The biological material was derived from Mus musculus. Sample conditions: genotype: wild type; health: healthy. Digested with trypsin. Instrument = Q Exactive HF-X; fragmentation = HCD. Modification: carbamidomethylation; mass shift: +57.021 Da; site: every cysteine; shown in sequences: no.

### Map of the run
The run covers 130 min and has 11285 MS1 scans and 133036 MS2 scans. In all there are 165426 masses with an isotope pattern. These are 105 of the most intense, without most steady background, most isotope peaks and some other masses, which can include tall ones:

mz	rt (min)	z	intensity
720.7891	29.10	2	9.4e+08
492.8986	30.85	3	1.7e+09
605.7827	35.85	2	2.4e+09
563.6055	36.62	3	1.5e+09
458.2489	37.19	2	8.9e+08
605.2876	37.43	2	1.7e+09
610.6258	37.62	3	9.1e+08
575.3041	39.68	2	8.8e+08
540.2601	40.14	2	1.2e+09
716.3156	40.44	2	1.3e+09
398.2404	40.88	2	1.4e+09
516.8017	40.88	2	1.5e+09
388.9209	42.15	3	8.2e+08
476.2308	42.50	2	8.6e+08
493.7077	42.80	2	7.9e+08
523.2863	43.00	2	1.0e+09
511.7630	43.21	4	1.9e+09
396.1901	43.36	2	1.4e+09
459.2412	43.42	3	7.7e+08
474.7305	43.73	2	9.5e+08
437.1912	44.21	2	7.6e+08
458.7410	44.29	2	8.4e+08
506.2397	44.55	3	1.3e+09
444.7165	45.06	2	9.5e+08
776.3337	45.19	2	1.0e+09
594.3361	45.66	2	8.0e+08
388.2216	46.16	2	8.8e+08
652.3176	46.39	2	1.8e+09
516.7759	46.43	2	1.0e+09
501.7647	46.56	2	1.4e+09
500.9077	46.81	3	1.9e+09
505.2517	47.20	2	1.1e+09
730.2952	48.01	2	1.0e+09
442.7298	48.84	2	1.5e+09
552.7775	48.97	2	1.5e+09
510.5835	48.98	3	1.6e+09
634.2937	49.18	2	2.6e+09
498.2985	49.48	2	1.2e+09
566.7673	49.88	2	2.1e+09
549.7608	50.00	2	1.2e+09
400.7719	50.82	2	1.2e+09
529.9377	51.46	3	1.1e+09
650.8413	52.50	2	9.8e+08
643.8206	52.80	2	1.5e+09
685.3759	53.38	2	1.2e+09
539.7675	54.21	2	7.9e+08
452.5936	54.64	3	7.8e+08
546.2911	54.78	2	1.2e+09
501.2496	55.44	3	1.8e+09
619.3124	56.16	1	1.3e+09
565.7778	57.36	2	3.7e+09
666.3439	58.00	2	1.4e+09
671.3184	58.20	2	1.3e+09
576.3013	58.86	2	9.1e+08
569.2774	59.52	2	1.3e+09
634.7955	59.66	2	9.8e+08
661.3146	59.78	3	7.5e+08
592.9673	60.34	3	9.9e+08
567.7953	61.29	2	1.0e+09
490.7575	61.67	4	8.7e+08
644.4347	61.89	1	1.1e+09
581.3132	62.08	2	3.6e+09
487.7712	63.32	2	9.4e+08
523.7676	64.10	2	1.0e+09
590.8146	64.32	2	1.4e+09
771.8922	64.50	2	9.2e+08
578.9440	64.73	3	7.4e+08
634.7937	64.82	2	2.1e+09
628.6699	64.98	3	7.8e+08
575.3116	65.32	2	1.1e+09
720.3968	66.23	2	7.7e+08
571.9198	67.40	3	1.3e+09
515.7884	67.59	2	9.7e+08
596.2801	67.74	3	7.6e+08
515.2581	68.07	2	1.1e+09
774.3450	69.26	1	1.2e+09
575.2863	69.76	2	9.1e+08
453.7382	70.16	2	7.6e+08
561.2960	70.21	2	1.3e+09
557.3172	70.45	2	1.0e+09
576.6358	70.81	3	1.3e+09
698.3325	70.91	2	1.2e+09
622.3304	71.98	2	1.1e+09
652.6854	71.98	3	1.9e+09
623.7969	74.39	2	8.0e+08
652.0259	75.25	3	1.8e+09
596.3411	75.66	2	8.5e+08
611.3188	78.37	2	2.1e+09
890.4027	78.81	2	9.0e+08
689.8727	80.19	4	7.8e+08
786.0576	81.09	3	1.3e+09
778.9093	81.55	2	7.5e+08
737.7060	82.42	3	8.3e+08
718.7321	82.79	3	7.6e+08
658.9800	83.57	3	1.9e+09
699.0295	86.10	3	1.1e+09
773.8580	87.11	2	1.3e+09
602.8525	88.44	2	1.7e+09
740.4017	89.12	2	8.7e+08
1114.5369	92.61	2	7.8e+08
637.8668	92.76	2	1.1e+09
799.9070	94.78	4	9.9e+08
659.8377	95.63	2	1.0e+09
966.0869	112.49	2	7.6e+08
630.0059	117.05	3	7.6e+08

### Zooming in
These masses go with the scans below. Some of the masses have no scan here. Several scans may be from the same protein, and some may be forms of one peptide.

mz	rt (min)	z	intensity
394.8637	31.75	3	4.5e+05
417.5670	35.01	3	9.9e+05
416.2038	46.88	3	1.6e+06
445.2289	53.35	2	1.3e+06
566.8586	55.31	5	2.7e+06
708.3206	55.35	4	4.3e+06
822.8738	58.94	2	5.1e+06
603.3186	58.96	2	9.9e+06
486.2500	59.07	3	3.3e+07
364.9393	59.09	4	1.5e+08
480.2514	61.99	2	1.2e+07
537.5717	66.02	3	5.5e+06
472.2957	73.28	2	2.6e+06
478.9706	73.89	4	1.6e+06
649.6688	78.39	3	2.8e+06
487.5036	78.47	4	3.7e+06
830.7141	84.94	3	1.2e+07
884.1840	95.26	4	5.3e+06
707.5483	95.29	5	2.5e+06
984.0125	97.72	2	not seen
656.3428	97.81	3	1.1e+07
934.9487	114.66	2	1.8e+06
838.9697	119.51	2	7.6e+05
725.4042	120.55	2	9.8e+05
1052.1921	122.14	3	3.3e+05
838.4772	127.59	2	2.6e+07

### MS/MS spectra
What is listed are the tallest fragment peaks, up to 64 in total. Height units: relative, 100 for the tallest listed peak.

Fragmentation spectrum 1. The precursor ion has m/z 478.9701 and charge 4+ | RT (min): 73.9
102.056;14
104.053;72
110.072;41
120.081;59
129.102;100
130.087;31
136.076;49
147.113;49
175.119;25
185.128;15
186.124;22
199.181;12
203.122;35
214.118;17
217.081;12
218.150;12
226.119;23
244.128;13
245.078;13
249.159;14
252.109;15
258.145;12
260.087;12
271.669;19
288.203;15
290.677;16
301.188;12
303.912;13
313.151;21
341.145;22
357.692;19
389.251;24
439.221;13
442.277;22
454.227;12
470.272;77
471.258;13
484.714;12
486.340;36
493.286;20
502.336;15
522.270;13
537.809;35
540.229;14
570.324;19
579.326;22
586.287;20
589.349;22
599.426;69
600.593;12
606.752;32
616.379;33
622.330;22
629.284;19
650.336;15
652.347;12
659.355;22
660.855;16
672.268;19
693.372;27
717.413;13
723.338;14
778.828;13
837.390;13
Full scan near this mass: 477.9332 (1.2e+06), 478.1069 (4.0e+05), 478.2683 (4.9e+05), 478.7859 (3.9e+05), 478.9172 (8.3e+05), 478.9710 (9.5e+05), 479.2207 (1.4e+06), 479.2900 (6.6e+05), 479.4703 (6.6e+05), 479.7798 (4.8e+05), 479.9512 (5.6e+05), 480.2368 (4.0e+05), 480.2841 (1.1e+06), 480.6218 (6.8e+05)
Call: IDKNVMDEMNHFYEK (prob. 99%)
Fragment annotation: 147.113 [y1 +K]; 439.221 [y3 +YE]; 586.287 [y4 +F]; 723.338 [y5 +H]; 837.390 [y6 +N]; 484.714 [y7²⁺ +M]; 606.752 [y9²⁺ +DE]; 672.268 [y10²⁺ +M]; 778.828 [y12²⁺ +NV]; 600.593 [y14³⁺ +DK]; 471.258 [b4]; 570.324 [b5 +V]; 129.102 [y1-H2O]; 130.087 [y1-NH3]; 258.145 [y2-H2O]; 540.229 [y8-H2O²⁺]; 454.227 [b4-NH3]; 102.056 [imm E]; 104.053 [imm M]; 110.072 [imm H]; 120.081 [imm F]; 136.076 [imm Y]

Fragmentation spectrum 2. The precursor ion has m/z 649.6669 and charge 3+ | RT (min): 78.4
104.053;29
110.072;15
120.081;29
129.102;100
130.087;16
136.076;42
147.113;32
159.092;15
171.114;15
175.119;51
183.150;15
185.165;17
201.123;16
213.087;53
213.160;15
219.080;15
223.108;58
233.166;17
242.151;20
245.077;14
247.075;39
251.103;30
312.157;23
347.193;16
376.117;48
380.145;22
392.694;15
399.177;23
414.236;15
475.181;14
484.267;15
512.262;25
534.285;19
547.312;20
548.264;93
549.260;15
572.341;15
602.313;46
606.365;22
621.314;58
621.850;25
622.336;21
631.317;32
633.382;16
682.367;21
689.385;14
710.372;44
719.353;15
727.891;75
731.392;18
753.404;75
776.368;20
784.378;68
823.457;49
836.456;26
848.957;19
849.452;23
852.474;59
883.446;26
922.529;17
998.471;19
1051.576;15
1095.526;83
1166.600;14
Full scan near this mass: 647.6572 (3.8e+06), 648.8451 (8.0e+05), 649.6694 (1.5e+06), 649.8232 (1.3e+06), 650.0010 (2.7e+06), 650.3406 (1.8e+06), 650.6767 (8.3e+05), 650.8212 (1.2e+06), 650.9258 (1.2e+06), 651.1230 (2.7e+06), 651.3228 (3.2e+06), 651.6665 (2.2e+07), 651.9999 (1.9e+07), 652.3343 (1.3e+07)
Call: GFGHIGIAVPDVYSACKR (prob. 99%)
Fragment annotation: 175.119 [y1 +R]; 534.285 [y4 +ACK]; 621.314 [y5 +S]; 784.378 [y6 +Y]; 392.694 [y6²⁺]; 883.446 [y7 +V]; 998.471 [y8 +D]; 1095.526 [y9 +P]; 548.264 [y9²⁺]; 399.177 [b4]; 512.262 [b5 +I]; 682.367 [b7 +GI]; 753.404 [b8 +A]; 852.474 [b9 +V]; 484.267 [a5]; 242.151 [internal-GIA]; 312.157 [internal-VPD]; 110.072 [imm H]; 120.081 [imm F]; 136.076 [imm Y]
Likely interfering peptide: MDEVLYSIAEK [z=2] - 147.113 [y1]; 247.075 [b2]; 347.193 [y3]; 376.117 [b3]; 547.312 [y5]; 710.372 [y6]; 823.457 [y7]; 922.529 [y8]; 1166.600 [y10]

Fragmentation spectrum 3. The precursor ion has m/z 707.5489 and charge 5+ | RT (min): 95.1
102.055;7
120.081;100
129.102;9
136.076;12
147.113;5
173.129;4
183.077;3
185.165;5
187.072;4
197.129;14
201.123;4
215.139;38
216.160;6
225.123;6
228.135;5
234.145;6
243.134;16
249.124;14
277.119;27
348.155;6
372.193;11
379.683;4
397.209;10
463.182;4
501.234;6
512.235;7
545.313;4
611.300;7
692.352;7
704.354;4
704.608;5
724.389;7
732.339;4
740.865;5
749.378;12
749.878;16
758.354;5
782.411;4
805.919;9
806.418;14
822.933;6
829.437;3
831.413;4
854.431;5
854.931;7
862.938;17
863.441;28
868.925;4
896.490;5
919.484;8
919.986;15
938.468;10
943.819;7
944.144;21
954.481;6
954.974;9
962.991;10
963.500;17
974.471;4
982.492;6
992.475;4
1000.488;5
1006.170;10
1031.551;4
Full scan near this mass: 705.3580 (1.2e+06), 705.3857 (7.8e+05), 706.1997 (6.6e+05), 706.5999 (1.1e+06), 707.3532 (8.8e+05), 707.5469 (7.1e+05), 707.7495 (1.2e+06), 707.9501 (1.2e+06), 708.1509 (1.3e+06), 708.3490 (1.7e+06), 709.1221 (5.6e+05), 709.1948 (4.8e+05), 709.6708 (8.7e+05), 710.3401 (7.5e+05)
Call: ELFEADPERFNNFSLNLNTNHGHILVDYSK (prob. 99%)
Fragment annotation: 147.113 [y1 +K]; 234.145 [y2 +S]; 397.209 [y3 +Y]; 512.235 [y4 +D]; 611.300 [y5 +V]; 724.389 [y6 +L]; 1031.551 [y9 +GHI]; 692.352 [y12²⁺ +TNH]; 749.378 [y13²⁺ +N]; 805.919 [y14²⁺ +L]; 862.938 [y15²⁺ +N]; 919.484 [y16²⁺ +L]; 962.991 [y17²⁺ +S]; 243.134 [b2 +EL]; 129.102 [y1-H2O]; 740.865 [y13-NH3²⁺]; 854.431 [y15-NH3²⁺]; 954.481 [y17-NH3²⁺]; 225.123 [b2-H2O]; 372.193 [b3-H2O]; 501.234 [b4-H2O]; 102.055 [a1]; 215.139 [a2]; 173.129 [internal-SL-CO]; 187.072 [internal-AD]; 201.123 [internal-SL]; 228.135 [internal-LN]; 249.124 [internal-FE-CO]; 277.119 [internal-FE]; 348.155 [internal-FEA]; 463.182 [internal-FEAD]; 758.354 [internal-PERFNN]; 120.081 [imm F]; 136.076 [imm Y]; 749.878 [y13²⁺+i]; 806.418 [y14²⁺+i]; 854.931 [y15-NH3²⁺+i]; 863.441 [y15²⁺+i]; 919.986 [y16²⁺+i]; 963.500 [y17²⁺+i]

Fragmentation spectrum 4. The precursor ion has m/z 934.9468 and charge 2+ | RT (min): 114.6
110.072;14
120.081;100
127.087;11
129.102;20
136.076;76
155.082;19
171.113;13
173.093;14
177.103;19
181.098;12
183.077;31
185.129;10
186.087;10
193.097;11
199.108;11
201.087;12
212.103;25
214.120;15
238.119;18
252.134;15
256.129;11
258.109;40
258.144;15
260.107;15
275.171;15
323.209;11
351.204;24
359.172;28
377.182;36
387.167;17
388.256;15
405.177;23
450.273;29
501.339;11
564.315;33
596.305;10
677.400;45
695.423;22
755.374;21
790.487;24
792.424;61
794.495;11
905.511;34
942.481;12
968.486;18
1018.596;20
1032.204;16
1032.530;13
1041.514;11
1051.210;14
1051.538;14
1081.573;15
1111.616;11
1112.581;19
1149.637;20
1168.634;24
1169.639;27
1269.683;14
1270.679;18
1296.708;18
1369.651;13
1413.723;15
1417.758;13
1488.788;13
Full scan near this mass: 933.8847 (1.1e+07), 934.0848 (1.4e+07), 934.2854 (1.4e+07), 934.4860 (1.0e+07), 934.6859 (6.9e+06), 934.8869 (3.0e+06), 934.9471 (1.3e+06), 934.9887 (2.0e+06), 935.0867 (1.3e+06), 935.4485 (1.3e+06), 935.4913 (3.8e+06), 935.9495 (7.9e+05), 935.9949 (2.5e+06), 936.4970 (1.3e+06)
Call: NATNVEQAFMTMAAEIK (prob. 60%)
Fragment annotation: 1041.514 [y9]; 1369.651 [y12 +EQA]; 186.087 [b2 +NA]; 129.102 [y1-H2O]; 120.081 [imm F]
Likely interfering peptide: LAMQEFMILPVGASSFK [z=2] - 185.129 [b2]; 596.305 [y6]; 792.424 [y8]; 905.511 [y9]; 1018.596 [y10]; 1149.637 [y11]; 1296.708 [y12]

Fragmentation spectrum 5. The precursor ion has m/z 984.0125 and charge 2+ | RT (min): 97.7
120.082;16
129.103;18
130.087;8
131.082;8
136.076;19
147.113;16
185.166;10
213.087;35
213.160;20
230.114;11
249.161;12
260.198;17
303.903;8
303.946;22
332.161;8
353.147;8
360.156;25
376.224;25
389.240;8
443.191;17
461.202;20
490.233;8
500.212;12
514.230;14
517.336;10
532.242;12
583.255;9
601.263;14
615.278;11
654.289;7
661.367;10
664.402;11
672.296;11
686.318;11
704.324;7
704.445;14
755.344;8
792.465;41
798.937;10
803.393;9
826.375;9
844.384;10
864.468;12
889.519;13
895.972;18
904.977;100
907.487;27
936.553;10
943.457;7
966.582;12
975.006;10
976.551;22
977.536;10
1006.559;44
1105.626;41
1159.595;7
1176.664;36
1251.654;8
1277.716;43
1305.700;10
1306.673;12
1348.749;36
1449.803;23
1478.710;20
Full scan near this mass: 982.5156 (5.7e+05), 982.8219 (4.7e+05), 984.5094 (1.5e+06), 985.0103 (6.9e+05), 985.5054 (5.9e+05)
Call: SAPDFTATAVVDGAFKEIK (prob. 99%)
Fragment annotation: 147.113 [y1 +K]; 260.198 [y2 +I]; 389.240 [y3 +E]; 517.336 [y4 +K]; 664.402 [y5 +F]; 792.465 [y7 +GA]; 907.487 [y8 +D]; 1006.559 [y9 +V]; 1105.626 [y10 +V]; 1176.664 [y11 +A]; 1277.716 [y12 +T]; 1348.749 [y13 +A]; 1449.803 [y14 +T]; 798.937 [y15²⁺ +F]; 904.977 [y17²⁺ +PD]; 129.103 [y1-H2O]; 130.087 [y1-NH3]; 895.972 [y17-H2O²⁺]; 353.147 [b4-H2O]; 500.212 [b5-H2O]; 601.263 [b6-H2O]; 672.296 [b7-H2O]; 844.384 [b9-H2O]; 943.457 [b10-H2O]; 131.082 [a2]; 975.006 [precursor-H2O²⁺]; 213.087 [internal-PD]; 360.156 [internal-PDF]; 461.202 [internal-PDFT]; 532.242 [internal-PDFTA]; 120.082 [imm F]

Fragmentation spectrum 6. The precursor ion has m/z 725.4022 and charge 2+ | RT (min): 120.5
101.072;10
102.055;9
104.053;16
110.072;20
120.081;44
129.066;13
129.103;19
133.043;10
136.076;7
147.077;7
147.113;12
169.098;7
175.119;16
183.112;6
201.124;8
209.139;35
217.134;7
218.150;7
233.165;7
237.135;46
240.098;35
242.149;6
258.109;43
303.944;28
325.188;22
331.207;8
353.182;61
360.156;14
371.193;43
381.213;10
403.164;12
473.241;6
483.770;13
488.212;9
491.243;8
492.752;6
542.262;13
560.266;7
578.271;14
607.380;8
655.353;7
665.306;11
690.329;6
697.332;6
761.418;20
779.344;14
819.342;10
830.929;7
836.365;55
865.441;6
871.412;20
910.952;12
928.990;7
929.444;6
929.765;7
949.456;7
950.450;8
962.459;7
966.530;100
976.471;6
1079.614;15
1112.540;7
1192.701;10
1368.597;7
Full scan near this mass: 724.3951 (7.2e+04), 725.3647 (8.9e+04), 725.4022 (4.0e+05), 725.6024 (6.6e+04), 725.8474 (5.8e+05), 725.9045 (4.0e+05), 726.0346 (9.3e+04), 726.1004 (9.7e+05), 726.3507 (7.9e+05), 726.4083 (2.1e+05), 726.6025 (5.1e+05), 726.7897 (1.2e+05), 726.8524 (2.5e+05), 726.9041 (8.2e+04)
Call: EQLLPFDLSIFK (prob. 90%)
Fragment annotation: 147.113 [y1 +K]; 607.380 [y5]; 966.530 [y8 +PFD]; 483.770 [y8²⁺]; 1079.614 [y9 +L]; 1192.701 [y10 +L]; 258.109 [b2 +EQ]; 371.193 [b3 +L]; 129.103 [y1-H2O]; 240.098 [b2-H2O]; 353.182 [b3-H2O]; 102.055 [a1]; 360.156 [internal-PFD]; 473.241 [internal-LPFD]; 101.072 [imm Q]; 120.081 [imm F]

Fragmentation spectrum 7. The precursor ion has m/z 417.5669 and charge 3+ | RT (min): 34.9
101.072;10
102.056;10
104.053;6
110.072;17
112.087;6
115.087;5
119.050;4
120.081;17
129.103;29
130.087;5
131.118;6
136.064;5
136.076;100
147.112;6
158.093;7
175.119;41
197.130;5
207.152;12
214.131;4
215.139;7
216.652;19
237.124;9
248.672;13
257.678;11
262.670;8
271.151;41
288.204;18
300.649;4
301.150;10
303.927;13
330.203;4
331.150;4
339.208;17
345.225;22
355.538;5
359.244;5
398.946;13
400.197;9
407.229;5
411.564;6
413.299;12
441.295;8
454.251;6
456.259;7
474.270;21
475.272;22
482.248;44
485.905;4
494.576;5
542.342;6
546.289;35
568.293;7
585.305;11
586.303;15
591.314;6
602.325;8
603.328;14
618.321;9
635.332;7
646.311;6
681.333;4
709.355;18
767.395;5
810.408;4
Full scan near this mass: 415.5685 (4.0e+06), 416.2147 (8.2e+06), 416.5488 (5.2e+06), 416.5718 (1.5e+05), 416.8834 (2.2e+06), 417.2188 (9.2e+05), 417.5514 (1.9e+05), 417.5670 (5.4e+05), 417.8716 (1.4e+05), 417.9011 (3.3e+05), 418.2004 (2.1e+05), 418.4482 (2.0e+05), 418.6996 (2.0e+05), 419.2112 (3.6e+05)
Call: RKGVTYEELR (prob. 99%)
Fragment annotation: 175.119 [y1 +R]; 288.204 [y2 +L]; 546.289 [y4 +EE]; 709.355 [y5 +Y]; 810.408 [y6 +T]; 441.295 [b4]; 542.342 [b5 +T]; 482.248 [b8²⁺ +YEE]; 158.093 [y1-NH3]; 262.670 [b5-H2O²⁺]; 413.299 [a4]; 411.564 [precursor-H2O³⁺]; 102.056 [imm E]; 112.087 [imm R-NH3]; 136.076 [imm Y]

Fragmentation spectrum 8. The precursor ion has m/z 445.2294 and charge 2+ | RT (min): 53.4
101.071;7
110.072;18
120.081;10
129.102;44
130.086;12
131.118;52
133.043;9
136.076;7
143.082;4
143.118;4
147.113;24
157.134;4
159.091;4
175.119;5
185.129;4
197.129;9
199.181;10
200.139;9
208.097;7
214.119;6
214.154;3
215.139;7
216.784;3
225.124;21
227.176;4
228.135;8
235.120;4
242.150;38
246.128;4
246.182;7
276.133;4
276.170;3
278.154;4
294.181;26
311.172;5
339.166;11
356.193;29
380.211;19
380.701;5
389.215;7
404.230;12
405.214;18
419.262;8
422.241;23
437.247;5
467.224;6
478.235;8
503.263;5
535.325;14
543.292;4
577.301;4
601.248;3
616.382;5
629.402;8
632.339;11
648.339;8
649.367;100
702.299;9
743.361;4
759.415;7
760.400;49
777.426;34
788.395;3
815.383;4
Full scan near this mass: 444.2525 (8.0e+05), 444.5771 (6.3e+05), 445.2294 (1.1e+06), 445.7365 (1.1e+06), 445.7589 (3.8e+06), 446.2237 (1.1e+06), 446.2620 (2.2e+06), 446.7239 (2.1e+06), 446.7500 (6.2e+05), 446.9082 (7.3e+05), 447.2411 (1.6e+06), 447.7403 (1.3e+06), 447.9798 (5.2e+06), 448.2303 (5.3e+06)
Call: TVHQYNK (prob. 35%)
Fragment annotation: 147.113 [y1 +K]; 788.395 [y6]; 743.361 [b6]; 129.102 [y1-H2O]; 130.086 [y1-NH3]; 101.071 [imm Q]; 110.072 [imm H]; 136.076 [imm Y]

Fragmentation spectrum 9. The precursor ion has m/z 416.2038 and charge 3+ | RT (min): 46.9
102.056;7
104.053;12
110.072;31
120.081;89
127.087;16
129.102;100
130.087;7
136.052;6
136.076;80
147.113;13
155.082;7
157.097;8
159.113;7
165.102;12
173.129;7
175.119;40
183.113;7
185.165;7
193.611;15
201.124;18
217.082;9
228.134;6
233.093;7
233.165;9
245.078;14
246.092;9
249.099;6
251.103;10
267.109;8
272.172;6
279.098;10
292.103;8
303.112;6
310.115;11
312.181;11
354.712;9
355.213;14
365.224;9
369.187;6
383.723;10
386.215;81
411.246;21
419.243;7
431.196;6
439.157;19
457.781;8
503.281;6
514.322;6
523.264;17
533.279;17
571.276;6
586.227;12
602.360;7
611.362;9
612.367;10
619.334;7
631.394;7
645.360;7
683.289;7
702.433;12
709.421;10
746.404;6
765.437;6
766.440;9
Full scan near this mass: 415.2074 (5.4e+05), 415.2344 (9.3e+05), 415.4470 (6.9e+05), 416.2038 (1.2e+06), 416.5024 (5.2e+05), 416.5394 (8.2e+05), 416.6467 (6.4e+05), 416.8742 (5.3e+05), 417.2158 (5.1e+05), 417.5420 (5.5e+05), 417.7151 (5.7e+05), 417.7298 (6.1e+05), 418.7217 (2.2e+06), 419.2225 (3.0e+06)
Call: DGHEFKFPNR (prob. 99%)
Fragment annotation: 175.119 [y1 +R]; 386.215 [y3 +PN]; 193.611 [y3²⁺]; 533.279 [y4 +F]; 310.115 [b3 +DGH]; 439.157 [b4 +E]; 586.227 [b5 +F]; 431.196 [b7²⁺ +KF]; 369.187 [y3-NH3]; 292.103 [b3-H2O]; 102.056 [imm E]; 110.072 [imm H]; 120.081 [imm F]

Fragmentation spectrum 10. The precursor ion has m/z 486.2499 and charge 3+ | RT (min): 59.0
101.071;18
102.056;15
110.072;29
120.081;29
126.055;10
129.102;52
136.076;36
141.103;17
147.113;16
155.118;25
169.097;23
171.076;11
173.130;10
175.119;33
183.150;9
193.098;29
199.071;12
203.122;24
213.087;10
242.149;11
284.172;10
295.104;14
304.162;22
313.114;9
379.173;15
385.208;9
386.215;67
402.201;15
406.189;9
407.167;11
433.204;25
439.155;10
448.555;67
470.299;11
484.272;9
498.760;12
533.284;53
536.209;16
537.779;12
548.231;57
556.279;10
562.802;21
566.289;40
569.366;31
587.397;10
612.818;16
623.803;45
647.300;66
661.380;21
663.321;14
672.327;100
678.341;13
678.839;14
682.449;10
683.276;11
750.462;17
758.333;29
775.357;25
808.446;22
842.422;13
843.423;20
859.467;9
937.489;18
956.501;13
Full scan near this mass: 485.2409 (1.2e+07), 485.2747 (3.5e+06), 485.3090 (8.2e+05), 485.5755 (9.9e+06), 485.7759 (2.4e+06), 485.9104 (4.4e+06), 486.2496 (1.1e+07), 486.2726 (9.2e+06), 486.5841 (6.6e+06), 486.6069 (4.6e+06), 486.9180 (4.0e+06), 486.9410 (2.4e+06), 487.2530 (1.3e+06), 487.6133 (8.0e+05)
Against scan 9, the neutral mass is about 210.14 Da heavier. The peaks in common include scan 9's y1, y3 and y4.
Call: LPDGHEFKFPNR (prob. 99%)
Fragment annotation: 175.119 [y1 +R]; 386.215 [y3 +PN]; 533.284 [y4 +F]; 661.380 [y5 +K]; 808.446 [y6 +F]; 937.489 [y7 +E]; 537.779 [y8²⁺ +H]; 566.289 [y9²⁺ +G]; 623.803 [y10²⁺ +D]; 672.327 [y11²⁺ +P]; 448.555 [y11³⁺]; 663.321 [y11-H2O²⁺]; 183.150 [a2]; 407.167 [internal-PDGH]; 439.155 [internal-DGHE]; 536.209 [internal-PDGHE]; 683.276 [internal-PDGHEF]; 102.056 [imm E]; 110.072 [imm H]; 120.081 [imm F]

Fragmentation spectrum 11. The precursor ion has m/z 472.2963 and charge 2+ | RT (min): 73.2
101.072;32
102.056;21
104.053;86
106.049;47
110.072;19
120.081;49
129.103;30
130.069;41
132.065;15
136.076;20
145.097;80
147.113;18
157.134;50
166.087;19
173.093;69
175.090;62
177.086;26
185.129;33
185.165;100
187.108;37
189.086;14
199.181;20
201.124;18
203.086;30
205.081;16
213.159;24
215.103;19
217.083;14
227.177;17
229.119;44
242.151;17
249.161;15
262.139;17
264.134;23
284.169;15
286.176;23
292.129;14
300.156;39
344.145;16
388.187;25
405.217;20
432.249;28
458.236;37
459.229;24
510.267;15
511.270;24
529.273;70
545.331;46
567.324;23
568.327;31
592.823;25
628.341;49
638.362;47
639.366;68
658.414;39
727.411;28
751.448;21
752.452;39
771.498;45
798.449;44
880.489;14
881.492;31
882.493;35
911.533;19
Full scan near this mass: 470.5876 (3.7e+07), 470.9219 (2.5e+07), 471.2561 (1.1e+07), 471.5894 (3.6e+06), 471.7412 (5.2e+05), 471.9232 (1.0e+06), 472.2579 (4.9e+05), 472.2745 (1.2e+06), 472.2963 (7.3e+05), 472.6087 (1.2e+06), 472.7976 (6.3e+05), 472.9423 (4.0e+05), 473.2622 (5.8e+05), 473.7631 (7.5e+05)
Call: TALLIAVDK (prob. 99%)
Fragment annotation: 147.113 [y1 +K]; 262.139 [y2 +D]; 432.249 [y4 +AV]; 545.331 [y5 +I]; 658.414 [y6 +L]; 771.498 [y7 +L]; 173.093 [b2 +TA]; 286.176 [b3 +L]; 129.103 [y1-H2O]; 145.097 [a2]
Likely interfering peptide: VIQYLAVVASSHK [z=3] - 213.159 [b2]; 458.236 [y4]; 529.273 [y5]; 628.341 [y6]; 727.411 [y7]; 798.449 [y8]; 911.533 [y9]

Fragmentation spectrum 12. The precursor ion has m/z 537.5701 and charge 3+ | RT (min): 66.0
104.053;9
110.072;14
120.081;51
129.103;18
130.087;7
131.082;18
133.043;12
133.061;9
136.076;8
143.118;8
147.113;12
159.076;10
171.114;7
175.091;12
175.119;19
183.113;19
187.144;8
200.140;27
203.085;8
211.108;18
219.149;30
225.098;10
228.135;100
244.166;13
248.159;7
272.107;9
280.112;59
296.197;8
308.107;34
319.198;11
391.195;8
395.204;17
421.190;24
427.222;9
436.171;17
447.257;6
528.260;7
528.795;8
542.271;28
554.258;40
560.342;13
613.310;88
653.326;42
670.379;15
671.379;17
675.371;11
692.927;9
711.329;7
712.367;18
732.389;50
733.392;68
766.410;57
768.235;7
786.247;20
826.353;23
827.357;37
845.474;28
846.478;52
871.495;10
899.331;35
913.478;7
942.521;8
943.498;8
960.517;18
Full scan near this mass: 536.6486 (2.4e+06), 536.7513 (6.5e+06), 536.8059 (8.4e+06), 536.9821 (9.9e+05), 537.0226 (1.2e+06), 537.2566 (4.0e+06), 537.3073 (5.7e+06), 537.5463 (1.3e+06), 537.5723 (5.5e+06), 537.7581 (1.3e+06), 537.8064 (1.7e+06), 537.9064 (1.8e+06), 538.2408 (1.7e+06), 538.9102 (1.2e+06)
Call: DCGDHSNLVAFYGR (prob. 90%)
Fragment annotation: 175.119 [y1 +R]; 395.204 [y3 +YG]; 542.271 [y4 +F]; 613.310 [y5 +A]; 786.247 [b7]; 899.331 [b8 +L]; 768.235 [b7-H2O]; 110.072 [imm H]; 120.081 [imm F]; 133.043 [imm C(cam)]; 136.076 [imm Y]
Likely interfering peptide: LNIGDLQATK [z=2] - 147.113 [y1]; 228.135 [b2]; 248.159 [y2]; 319.198 [y3]; 447.257 [y4]; 560.342 [y5]; 675.371 [y6]; 732.389 [y7]; 845.474 [y8]

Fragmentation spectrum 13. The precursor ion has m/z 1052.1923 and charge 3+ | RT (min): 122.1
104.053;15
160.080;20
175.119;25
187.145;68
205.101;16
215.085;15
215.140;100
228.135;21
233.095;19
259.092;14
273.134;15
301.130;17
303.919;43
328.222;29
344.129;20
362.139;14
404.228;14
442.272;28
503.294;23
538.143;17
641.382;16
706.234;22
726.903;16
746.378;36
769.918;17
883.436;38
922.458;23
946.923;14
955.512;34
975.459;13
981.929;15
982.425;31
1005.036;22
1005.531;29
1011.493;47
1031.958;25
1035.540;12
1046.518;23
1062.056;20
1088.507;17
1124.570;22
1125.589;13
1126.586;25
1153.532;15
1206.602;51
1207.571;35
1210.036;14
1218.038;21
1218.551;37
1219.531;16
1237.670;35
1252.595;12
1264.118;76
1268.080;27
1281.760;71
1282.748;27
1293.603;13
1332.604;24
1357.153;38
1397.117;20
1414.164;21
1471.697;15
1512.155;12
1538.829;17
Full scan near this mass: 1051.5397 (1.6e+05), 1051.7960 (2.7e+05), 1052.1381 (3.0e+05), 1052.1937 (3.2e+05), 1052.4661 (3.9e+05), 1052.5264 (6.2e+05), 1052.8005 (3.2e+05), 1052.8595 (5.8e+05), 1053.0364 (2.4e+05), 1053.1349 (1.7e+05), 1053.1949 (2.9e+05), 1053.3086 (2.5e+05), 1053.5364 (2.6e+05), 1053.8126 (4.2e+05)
Call: no reliable match

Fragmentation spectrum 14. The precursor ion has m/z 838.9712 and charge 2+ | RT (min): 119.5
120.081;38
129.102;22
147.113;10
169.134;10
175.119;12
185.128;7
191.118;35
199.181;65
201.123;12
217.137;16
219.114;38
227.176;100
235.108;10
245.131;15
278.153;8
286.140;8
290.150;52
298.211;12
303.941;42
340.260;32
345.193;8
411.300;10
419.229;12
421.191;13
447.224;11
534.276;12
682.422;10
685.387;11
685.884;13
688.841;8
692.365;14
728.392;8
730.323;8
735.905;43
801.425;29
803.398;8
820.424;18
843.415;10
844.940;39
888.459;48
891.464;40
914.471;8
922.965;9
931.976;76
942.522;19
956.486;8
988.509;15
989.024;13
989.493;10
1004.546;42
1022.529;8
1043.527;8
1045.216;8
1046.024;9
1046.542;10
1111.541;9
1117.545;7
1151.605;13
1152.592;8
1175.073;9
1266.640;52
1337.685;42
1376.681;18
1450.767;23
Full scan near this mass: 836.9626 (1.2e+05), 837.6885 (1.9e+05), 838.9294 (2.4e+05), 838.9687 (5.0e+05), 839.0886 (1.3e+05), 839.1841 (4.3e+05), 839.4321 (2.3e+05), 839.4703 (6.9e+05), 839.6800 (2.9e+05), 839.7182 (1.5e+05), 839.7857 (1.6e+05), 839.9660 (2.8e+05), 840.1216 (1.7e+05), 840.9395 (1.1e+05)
Call: ILLAN[Deamidated]FLAQTEALMK (prob. 99%)
Fragment annotation: 147.113 [y1 +K]; 278.153 [y2 +M]; 692.365 [y6]; 820.424 [y7 +Q]; 891.464 [y8 +A]; 1004.546 [y9 +L]; 1151.605 [y10 +F]; 1266.640 [y11 +N[Deamidated]]; 1337.685 [y12 +A]; 1450.767 [y13 +L]; 227.176 [b2 +IL]; 340.260 [b3 +L]; 411.300 [b4 +A]; 129.102 [y1-H2O]; 803.398 [y7-NH3]; 199.181 [a2]; 298.211 [internal-LLA]; 447.224 [internal-LAN[Deamidated]F]; 120.081 [imm F]

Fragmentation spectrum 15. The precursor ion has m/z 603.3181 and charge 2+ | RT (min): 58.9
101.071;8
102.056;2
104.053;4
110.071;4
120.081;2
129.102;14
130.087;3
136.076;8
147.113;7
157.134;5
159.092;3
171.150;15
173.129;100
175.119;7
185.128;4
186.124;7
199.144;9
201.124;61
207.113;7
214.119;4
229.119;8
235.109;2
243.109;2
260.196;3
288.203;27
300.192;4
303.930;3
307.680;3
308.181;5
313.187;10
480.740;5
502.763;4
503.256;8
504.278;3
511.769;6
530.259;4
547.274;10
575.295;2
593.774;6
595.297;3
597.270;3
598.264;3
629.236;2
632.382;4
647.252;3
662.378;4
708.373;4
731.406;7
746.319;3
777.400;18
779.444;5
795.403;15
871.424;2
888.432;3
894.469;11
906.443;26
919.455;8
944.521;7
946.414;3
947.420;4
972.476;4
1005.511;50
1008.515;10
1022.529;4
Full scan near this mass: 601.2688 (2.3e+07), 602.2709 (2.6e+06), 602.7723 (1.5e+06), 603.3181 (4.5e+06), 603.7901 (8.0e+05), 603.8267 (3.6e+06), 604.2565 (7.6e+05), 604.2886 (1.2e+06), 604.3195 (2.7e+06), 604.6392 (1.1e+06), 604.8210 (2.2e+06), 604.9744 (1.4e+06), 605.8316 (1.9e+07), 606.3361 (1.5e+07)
Call: TVVEDDSSLIK (prob. 99%)
Fragment annotation: 147.113 [y1 +K]; 260.196 [y2 +I]; 662.378 [y6]; 777.400 [y7 +D]; 906.443 [y8 +E]; 1005.511 [y9 +V]; 503.256 [y9²⁺]; 201.124 [b2 +TV]; 300.192 [b3 +V]; 746.319 [b7]; 129.102 [y1-H2O]; 130.087 [y1-NH3]; 888.432 [y8-H2O]; 173.129 [a2]; 171.150 [internal-VV-CO]; 199.144 [internal-VV]; 229.119 [internal-VE]; 102.056 [imm E]

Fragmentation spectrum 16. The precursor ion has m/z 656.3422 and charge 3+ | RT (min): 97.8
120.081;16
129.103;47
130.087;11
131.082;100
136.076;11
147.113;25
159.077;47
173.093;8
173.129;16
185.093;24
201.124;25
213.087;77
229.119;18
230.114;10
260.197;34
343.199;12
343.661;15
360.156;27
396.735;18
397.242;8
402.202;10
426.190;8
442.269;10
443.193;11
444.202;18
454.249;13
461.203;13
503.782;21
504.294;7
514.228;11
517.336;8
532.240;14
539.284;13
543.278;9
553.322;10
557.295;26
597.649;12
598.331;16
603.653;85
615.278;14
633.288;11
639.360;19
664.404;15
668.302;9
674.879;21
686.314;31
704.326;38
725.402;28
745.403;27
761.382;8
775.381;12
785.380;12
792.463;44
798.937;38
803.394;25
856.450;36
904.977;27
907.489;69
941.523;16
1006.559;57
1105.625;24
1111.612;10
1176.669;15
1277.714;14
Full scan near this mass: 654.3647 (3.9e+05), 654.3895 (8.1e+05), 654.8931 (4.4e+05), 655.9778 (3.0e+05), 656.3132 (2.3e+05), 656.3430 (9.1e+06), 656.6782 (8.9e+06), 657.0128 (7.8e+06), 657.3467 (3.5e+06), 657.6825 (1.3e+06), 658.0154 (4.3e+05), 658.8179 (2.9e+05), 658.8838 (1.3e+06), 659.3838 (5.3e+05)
The same neutral mass as scan 5, at another charge and at about the same time. Shared peaks include scan 5's y7, y8, y9, y10, y11, y12, y15²⁺ and y17²⁺.
Call: SAPDFTATAVVDGAFKEIK (prob. 99%)
Fragment annotation: 147.113 [y1 +K]; 260.197 [y2 +I]; 517.336 [y4 +KE]; 664.404 [y5 +F]; 792.463 [y7 +GA]; 396.735 [y7²⁺]; 907.489 [y8 +D]; 454.249 [y8²⁺]; 1006.559 [y9 +V]; 503.782 [y9²⁺]; 1105.625 [y10 +V]; 553.322 [y10²⁺]; 1176.669 [y11 +A]; 1277.714 [y12 +T]; 639.360 [y12²⁺]; 674.879 [y13²⁺ +A]; 725.402 [y14²⁺ +T]; 798.937 [y15²⁺ +F]; 856.450 [y16²⁺ +D]; 904.977 [y17²⁺ +P]; 603.653 [y17³⁺]; 159.077 [b2 +SA]; 129.103 [y1-H2O]; 130.087 [y1-NH3]; 131.082 [a2]; 173.093 [internal-TA]; 185.093 [internal-PD-CO]; 213.087 [internal-PD]; 343.199 [internal-ATAV]; 360.156 [internal-PDF]; 461.203 [internal-PDFT]; 532.240 [internal-PDFTA]; 633.288 [internal-PDFTAT]; 120.081 [imm F]

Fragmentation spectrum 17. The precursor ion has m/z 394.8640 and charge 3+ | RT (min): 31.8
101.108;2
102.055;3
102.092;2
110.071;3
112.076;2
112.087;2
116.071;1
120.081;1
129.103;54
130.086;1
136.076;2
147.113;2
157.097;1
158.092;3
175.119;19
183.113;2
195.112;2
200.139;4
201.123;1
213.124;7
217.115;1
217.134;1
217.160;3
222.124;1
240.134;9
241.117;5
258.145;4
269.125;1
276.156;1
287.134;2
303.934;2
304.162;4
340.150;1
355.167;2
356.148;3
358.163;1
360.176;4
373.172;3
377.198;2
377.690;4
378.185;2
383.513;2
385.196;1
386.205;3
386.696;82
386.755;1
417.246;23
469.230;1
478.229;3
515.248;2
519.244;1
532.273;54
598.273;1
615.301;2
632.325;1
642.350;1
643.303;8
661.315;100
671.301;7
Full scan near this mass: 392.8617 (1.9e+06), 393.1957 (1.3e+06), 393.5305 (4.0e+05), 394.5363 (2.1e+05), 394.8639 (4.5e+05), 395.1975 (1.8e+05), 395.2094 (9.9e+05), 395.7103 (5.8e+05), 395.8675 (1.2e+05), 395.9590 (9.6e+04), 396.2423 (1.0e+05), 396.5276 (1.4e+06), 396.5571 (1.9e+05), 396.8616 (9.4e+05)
Call: NIGEHINEEK (prob. 90%)
Fragment annotation: 147.113 [y1 +K]; 276.156 [y2 +E]; 519.244 [y4 +NE]; 632.325 [y5 +I]; 385.196 [y6²⁺ +H]; 478.229 [y8²⁺ +GE]; 129.103 [y1-H2O]; 130.086 [y1-NH3]; 258.145 [y2-H2O]; 615.301 [y5-NH3]; 200.139 [a2]; 101.108 [imm K]; 102.055 [imm E]; 110.071 [imm H]

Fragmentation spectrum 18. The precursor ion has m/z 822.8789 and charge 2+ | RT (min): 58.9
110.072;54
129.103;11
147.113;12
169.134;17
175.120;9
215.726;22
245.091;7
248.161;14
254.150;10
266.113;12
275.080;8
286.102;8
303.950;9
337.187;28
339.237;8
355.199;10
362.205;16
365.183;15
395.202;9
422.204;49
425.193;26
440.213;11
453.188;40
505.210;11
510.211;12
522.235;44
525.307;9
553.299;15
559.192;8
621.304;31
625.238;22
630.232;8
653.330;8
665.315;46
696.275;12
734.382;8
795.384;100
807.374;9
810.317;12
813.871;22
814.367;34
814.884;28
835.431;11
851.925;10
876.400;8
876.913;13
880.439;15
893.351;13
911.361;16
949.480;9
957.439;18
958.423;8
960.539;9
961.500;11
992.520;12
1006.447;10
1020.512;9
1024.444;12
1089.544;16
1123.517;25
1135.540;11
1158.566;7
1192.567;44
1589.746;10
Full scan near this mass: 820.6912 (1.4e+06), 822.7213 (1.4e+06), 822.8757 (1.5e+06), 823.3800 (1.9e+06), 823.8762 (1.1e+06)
Call: FN[Ammonia-loss]AHGDANTIVCNTK (prob. 75%)
Fragment annotation: 147.113 [y1 +K]; 248.161 [y2 +T]; 362.205 [y3 +N]; 522.235 [y4 +C]; 621.304 [y5 +V]; 734.382 [y6 +I]; 835.431 [y7 +T]; 949.480 [y8 +N]; 1020.512 [y9 +A]; 1135.540 [y10 +D]; 1192.567 [y11 +G]; 665.315 [y12²⁺ +H]; 245.091 [b2 +FN[Ammonia-loss]]; 453.188 [b4 +AH]; 510.211 [b5 +G]; 625.238 [b6 +D]; 696.275 [b7 +A]; 810.317 [b8 +N]; 911.361 [b9 +T]; 1024.444 [b10 +I]; 1123.517 [b11 +V]; 129.103 [y1-H2O]; 505.210 [y4-NH3]; 893.351 [b9-H2O]; 1006.447 [b10-H2O]; 425.193 [a4]; 813.871 [precursor-H2O²⁺]; 814.367 [precursor-NH3²⁺]; 275.080 [internal-CN]; 110.072 [imm H]

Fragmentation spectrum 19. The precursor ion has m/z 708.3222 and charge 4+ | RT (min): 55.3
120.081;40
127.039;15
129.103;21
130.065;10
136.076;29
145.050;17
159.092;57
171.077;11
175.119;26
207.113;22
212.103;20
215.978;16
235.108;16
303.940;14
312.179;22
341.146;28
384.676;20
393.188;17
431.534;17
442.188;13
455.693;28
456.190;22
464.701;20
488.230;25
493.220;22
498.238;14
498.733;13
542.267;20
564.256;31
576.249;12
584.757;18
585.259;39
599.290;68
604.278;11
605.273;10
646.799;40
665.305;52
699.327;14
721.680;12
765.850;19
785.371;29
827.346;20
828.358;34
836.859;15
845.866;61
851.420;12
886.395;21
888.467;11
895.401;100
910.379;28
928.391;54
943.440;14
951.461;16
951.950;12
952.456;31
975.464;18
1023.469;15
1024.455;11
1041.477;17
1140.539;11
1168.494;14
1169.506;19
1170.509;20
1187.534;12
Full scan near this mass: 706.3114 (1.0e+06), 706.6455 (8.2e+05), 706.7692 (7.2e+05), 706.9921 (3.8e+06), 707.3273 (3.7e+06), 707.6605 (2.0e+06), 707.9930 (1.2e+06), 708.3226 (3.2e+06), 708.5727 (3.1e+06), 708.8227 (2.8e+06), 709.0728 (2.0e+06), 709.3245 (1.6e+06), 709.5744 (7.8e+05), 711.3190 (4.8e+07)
Call: FNAHGDANTIVCNTKEDGTWGTEHR (prob. 90%)
Fragment annotation: 175.119 [y1 +R]; 312.179 [y2 +H]; 542.267 [y4 +TE]; 599.290 [y5 +G]; 785.371 [y6 +W]; 393.188 [y6²⁺]; 943.440 [y8 +GT]; 765.850 [y13²⁺]; 845.866 [y14²⁺ +C]; 895.401 [y15²⁺ +V]; 951.950 [y16²⁺ +I]; 827.346 [b8]; 928.391 [b9 +T]; 464.701 [b9²⁺]; 1041.477 [b10 +I]; 1140.539 [b11 +V]; 384.676 [y6-NH3²⁺]; 1169.506 [y10-H2O]; 585.259 [y10-H2O²⁺]; 836.859 [y14-H2O²⁺]; 886.395 [y15-H2O²⁺]; 910.379 [b9-H2O]; 455.693 [b9-H2O²⁺]; 456.190 [b9-NH3²⁺]; 1024.455 [b10-NH3]; 120.081 [imm F]; 159.092 [imm W]; 1170.509 [y10-H2O+i]

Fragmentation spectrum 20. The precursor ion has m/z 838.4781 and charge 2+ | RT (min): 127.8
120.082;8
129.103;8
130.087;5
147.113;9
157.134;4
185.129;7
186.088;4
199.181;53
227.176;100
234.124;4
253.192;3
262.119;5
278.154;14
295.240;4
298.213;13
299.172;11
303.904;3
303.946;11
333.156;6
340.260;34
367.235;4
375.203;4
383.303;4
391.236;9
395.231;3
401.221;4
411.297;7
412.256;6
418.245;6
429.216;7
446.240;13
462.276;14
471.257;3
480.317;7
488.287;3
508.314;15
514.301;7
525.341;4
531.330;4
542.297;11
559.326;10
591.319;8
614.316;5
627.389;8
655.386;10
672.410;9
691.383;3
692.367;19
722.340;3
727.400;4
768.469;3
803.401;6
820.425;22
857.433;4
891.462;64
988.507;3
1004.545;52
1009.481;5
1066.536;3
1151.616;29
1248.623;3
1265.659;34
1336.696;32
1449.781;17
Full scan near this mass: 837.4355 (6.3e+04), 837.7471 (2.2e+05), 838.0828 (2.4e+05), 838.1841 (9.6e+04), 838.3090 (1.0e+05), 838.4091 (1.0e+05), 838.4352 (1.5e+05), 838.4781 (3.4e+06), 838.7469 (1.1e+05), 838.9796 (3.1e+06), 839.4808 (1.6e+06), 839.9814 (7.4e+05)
Compared with scan 14, the neutral mass is about 0.99 Da lighter. Shared peaks include that scan's b4, y1, y2, y6, y7, y8, y9 and y10. Moved by the same mass: that scan's y11 to 1265.659, y12 to 1336.696, y13 to 1449.781.
Call: ILLANFLAQTEALMK (prob. 99%)
Fragment annotation: 147.113 [y1 +K]; 278.154 [y2 +M]; 391.236 [y3 +L]; 462.276 [y4 +A]; 591.319 [y5 +E]; 692.367 [y6 +T]; 820.425 [y7 +Q]; 891.462 [y8 +A]; 1004.545 [y9 +L]; 1151.616 [y10 +F]; 1265.659 [y11 +N]; 1336.696 [y12 +A]; 1449.781 [y13 +L]; 227.176 [b2 +IL]; 340.260 [b3 +L]; 411.297 [b4 +A]; 525.341 [b5 +N]; 672.410 [b6 +F]; 129.103 [y1-H2O]; 130.087 [y1-NH3]; 803.401 [y7-NH3]; 1248.623 [y11-NH3]; 508.314 [b5-NH3]; 655.386 [b6-NH3]; 768.469 [b7-NH3]; 199.181 [a2]; 383.303 [a4]; 157.134 [internal-LA-CO]; 185.129 [internal-LA]; 186.088 [internal-AN]; 234.124 [internal-NF-CO]; 262.119 [internal-NF]; 298.213 [internal-LLA]; 299.172 [internal-LAN]; 333.156 [internal-ANF]; 375.203 [internal-NFL]; 412.256 [internal-LLAN]; 446.240 [internal-LANF]; 120.082 [imm F]

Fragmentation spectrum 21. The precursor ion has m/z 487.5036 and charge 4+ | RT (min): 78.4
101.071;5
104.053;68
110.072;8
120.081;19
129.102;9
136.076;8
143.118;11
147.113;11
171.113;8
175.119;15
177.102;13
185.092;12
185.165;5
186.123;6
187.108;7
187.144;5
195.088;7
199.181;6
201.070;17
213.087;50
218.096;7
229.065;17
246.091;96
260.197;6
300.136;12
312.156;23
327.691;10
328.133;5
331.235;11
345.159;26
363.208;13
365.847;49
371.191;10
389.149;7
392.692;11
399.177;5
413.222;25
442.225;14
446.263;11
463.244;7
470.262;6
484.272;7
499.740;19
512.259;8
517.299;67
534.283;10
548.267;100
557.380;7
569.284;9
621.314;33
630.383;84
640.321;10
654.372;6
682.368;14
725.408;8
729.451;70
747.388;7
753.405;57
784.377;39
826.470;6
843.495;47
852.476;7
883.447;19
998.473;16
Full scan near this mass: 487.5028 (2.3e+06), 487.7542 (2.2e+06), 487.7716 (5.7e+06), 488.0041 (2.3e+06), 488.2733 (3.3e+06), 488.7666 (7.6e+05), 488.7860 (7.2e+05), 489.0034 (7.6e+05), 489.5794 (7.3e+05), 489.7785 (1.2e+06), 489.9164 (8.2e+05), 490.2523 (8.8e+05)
Same neutral mass as scan 2, at another charge and at about the same time. Shared peaks include scan 2's y1, y4, y5, y6, y6²⁺, y7, y8 and y9²⁺.
Call: GFGHIGIAVPDVYSACKR (prob. 99%)
Fragment annotation: 175.119 [y1 +R]; 463.244 [y3 +CK]; 534.283 [y4 +A]; 621.314 [y5 +S]; 784.377 [y6 +Y]; 392.692 [y6²⁺]; 883.447 [y7 +V]; 442.225 [y7²⁺]; 998.473 [y8 +D]; 499.740 [y8²⁺]; 548.267 [y9²⁺ +P]; 365.847 [y9³⁺]; 399.177 [b4]; 512.259 [b5 +I]; 569.284 [b6 +G]; 682.368 [b7 +I]; 753.405 [b8 +A]; 852.476 [b9 +V]; 177.102 [a2]; 654.372 [a7]; 725.408 [a8]; 312.156 [internal-VPD]; 110.072 [imm H]; 120.081 [imm F]; 136.076 [imm Y]
Likely interfering peptide: MNVLADALK [z=2] - 147.113 [y1]; 246.091 [b2]; 260.197 [y2]; 331.235 [y3]; 345.159 [b3]; 446.263 [y4]; 517.299 [y5]; 630.383 [y6]; 729.451 [y7]; 843.495 [y8]

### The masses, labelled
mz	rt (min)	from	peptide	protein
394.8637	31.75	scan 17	NIGEHINEEK	Rnasel
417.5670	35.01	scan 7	RKGVTYEELR	Ociad1
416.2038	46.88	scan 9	DGHEFKFPNR	Lgals1
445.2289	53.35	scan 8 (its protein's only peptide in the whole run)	TVHQYNK (only a guess)	Rlf, if the peptide is right (rests on one peptide)
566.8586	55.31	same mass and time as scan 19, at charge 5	FNAHGDANTIVCNTKEDGTWGTEHR	Lgals1
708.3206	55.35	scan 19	FNAHGDANTIVCNTKEDGTWGTEHR	Lgals1
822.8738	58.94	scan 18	FN[Ammonia-loss]AHGDANTIVCNTK (uncertain)	Lgals1, if the peptide is right
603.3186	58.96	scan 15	TVVEDDSSLIK	Rnasel
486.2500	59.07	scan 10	LPDGHEFKFPNR	Lgals1
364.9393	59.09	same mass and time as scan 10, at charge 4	LPDGHEFKFPNR	Lgals1
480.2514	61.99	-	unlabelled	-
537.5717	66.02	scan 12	DCGDHSNLVAFYGR	Rnasel
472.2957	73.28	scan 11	TALLIAVDK	Rnasel
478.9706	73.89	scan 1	IDKNVMDEMNHFYEK	Rnasel
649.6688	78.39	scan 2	GFGHIGIAVPDVYSACKR	Glo1
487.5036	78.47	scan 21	GFGHIGIAVPDVYSACKR	Glo1
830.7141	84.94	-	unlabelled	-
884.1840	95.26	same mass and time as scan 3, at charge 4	ELFEADPERFNNFSLNLNTNHGHILVDYSK	Gpi
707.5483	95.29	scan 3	ELFEADPERFNNFSLNLNTNHGHILVDYSK	Gpi
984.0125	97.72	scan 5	SAPDFTATAVVDGAFKEIK	Prdx2
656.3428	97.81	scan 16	SAPDFTATAVVDGAFKEIK	Prdx2
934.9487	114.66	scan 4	NATNVEQAFMTMAAEIK (uncertain)	Rab1b, if the peptide is right
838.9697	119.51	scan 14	ILLAN[Deamidated]FLAQTEALMK	Gpi
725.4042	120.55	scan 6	EQLLPFDLSIFK	Nisch
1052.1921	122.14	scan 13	unlabelled	-
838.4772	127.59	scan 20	ILLANFLAQTEALMK	Gpi

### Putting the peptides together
- Scans 1, 11, 12, 15 and 17: 5 peptides of 2-5A-dependent ribonuclease (Rnasel, Q05921). These scans cover residues 21-31, 275-283, 409-422, 634-648 and 667-676 of its 735 residues.
- Scans 3, 14 and 20: 2 peptides of Glucose-6-phosphate isomerase (Gpi, P06745). These scans cover residues 28-57 and 424-438 of its 558 residues.
- Scans 9, 10 and 19: 3 peptides of Galectin-1 (Lgals1, P16045). These scans cover residues 50-74 and 101-112 of its 135 residues. Scan 18 may belong here too.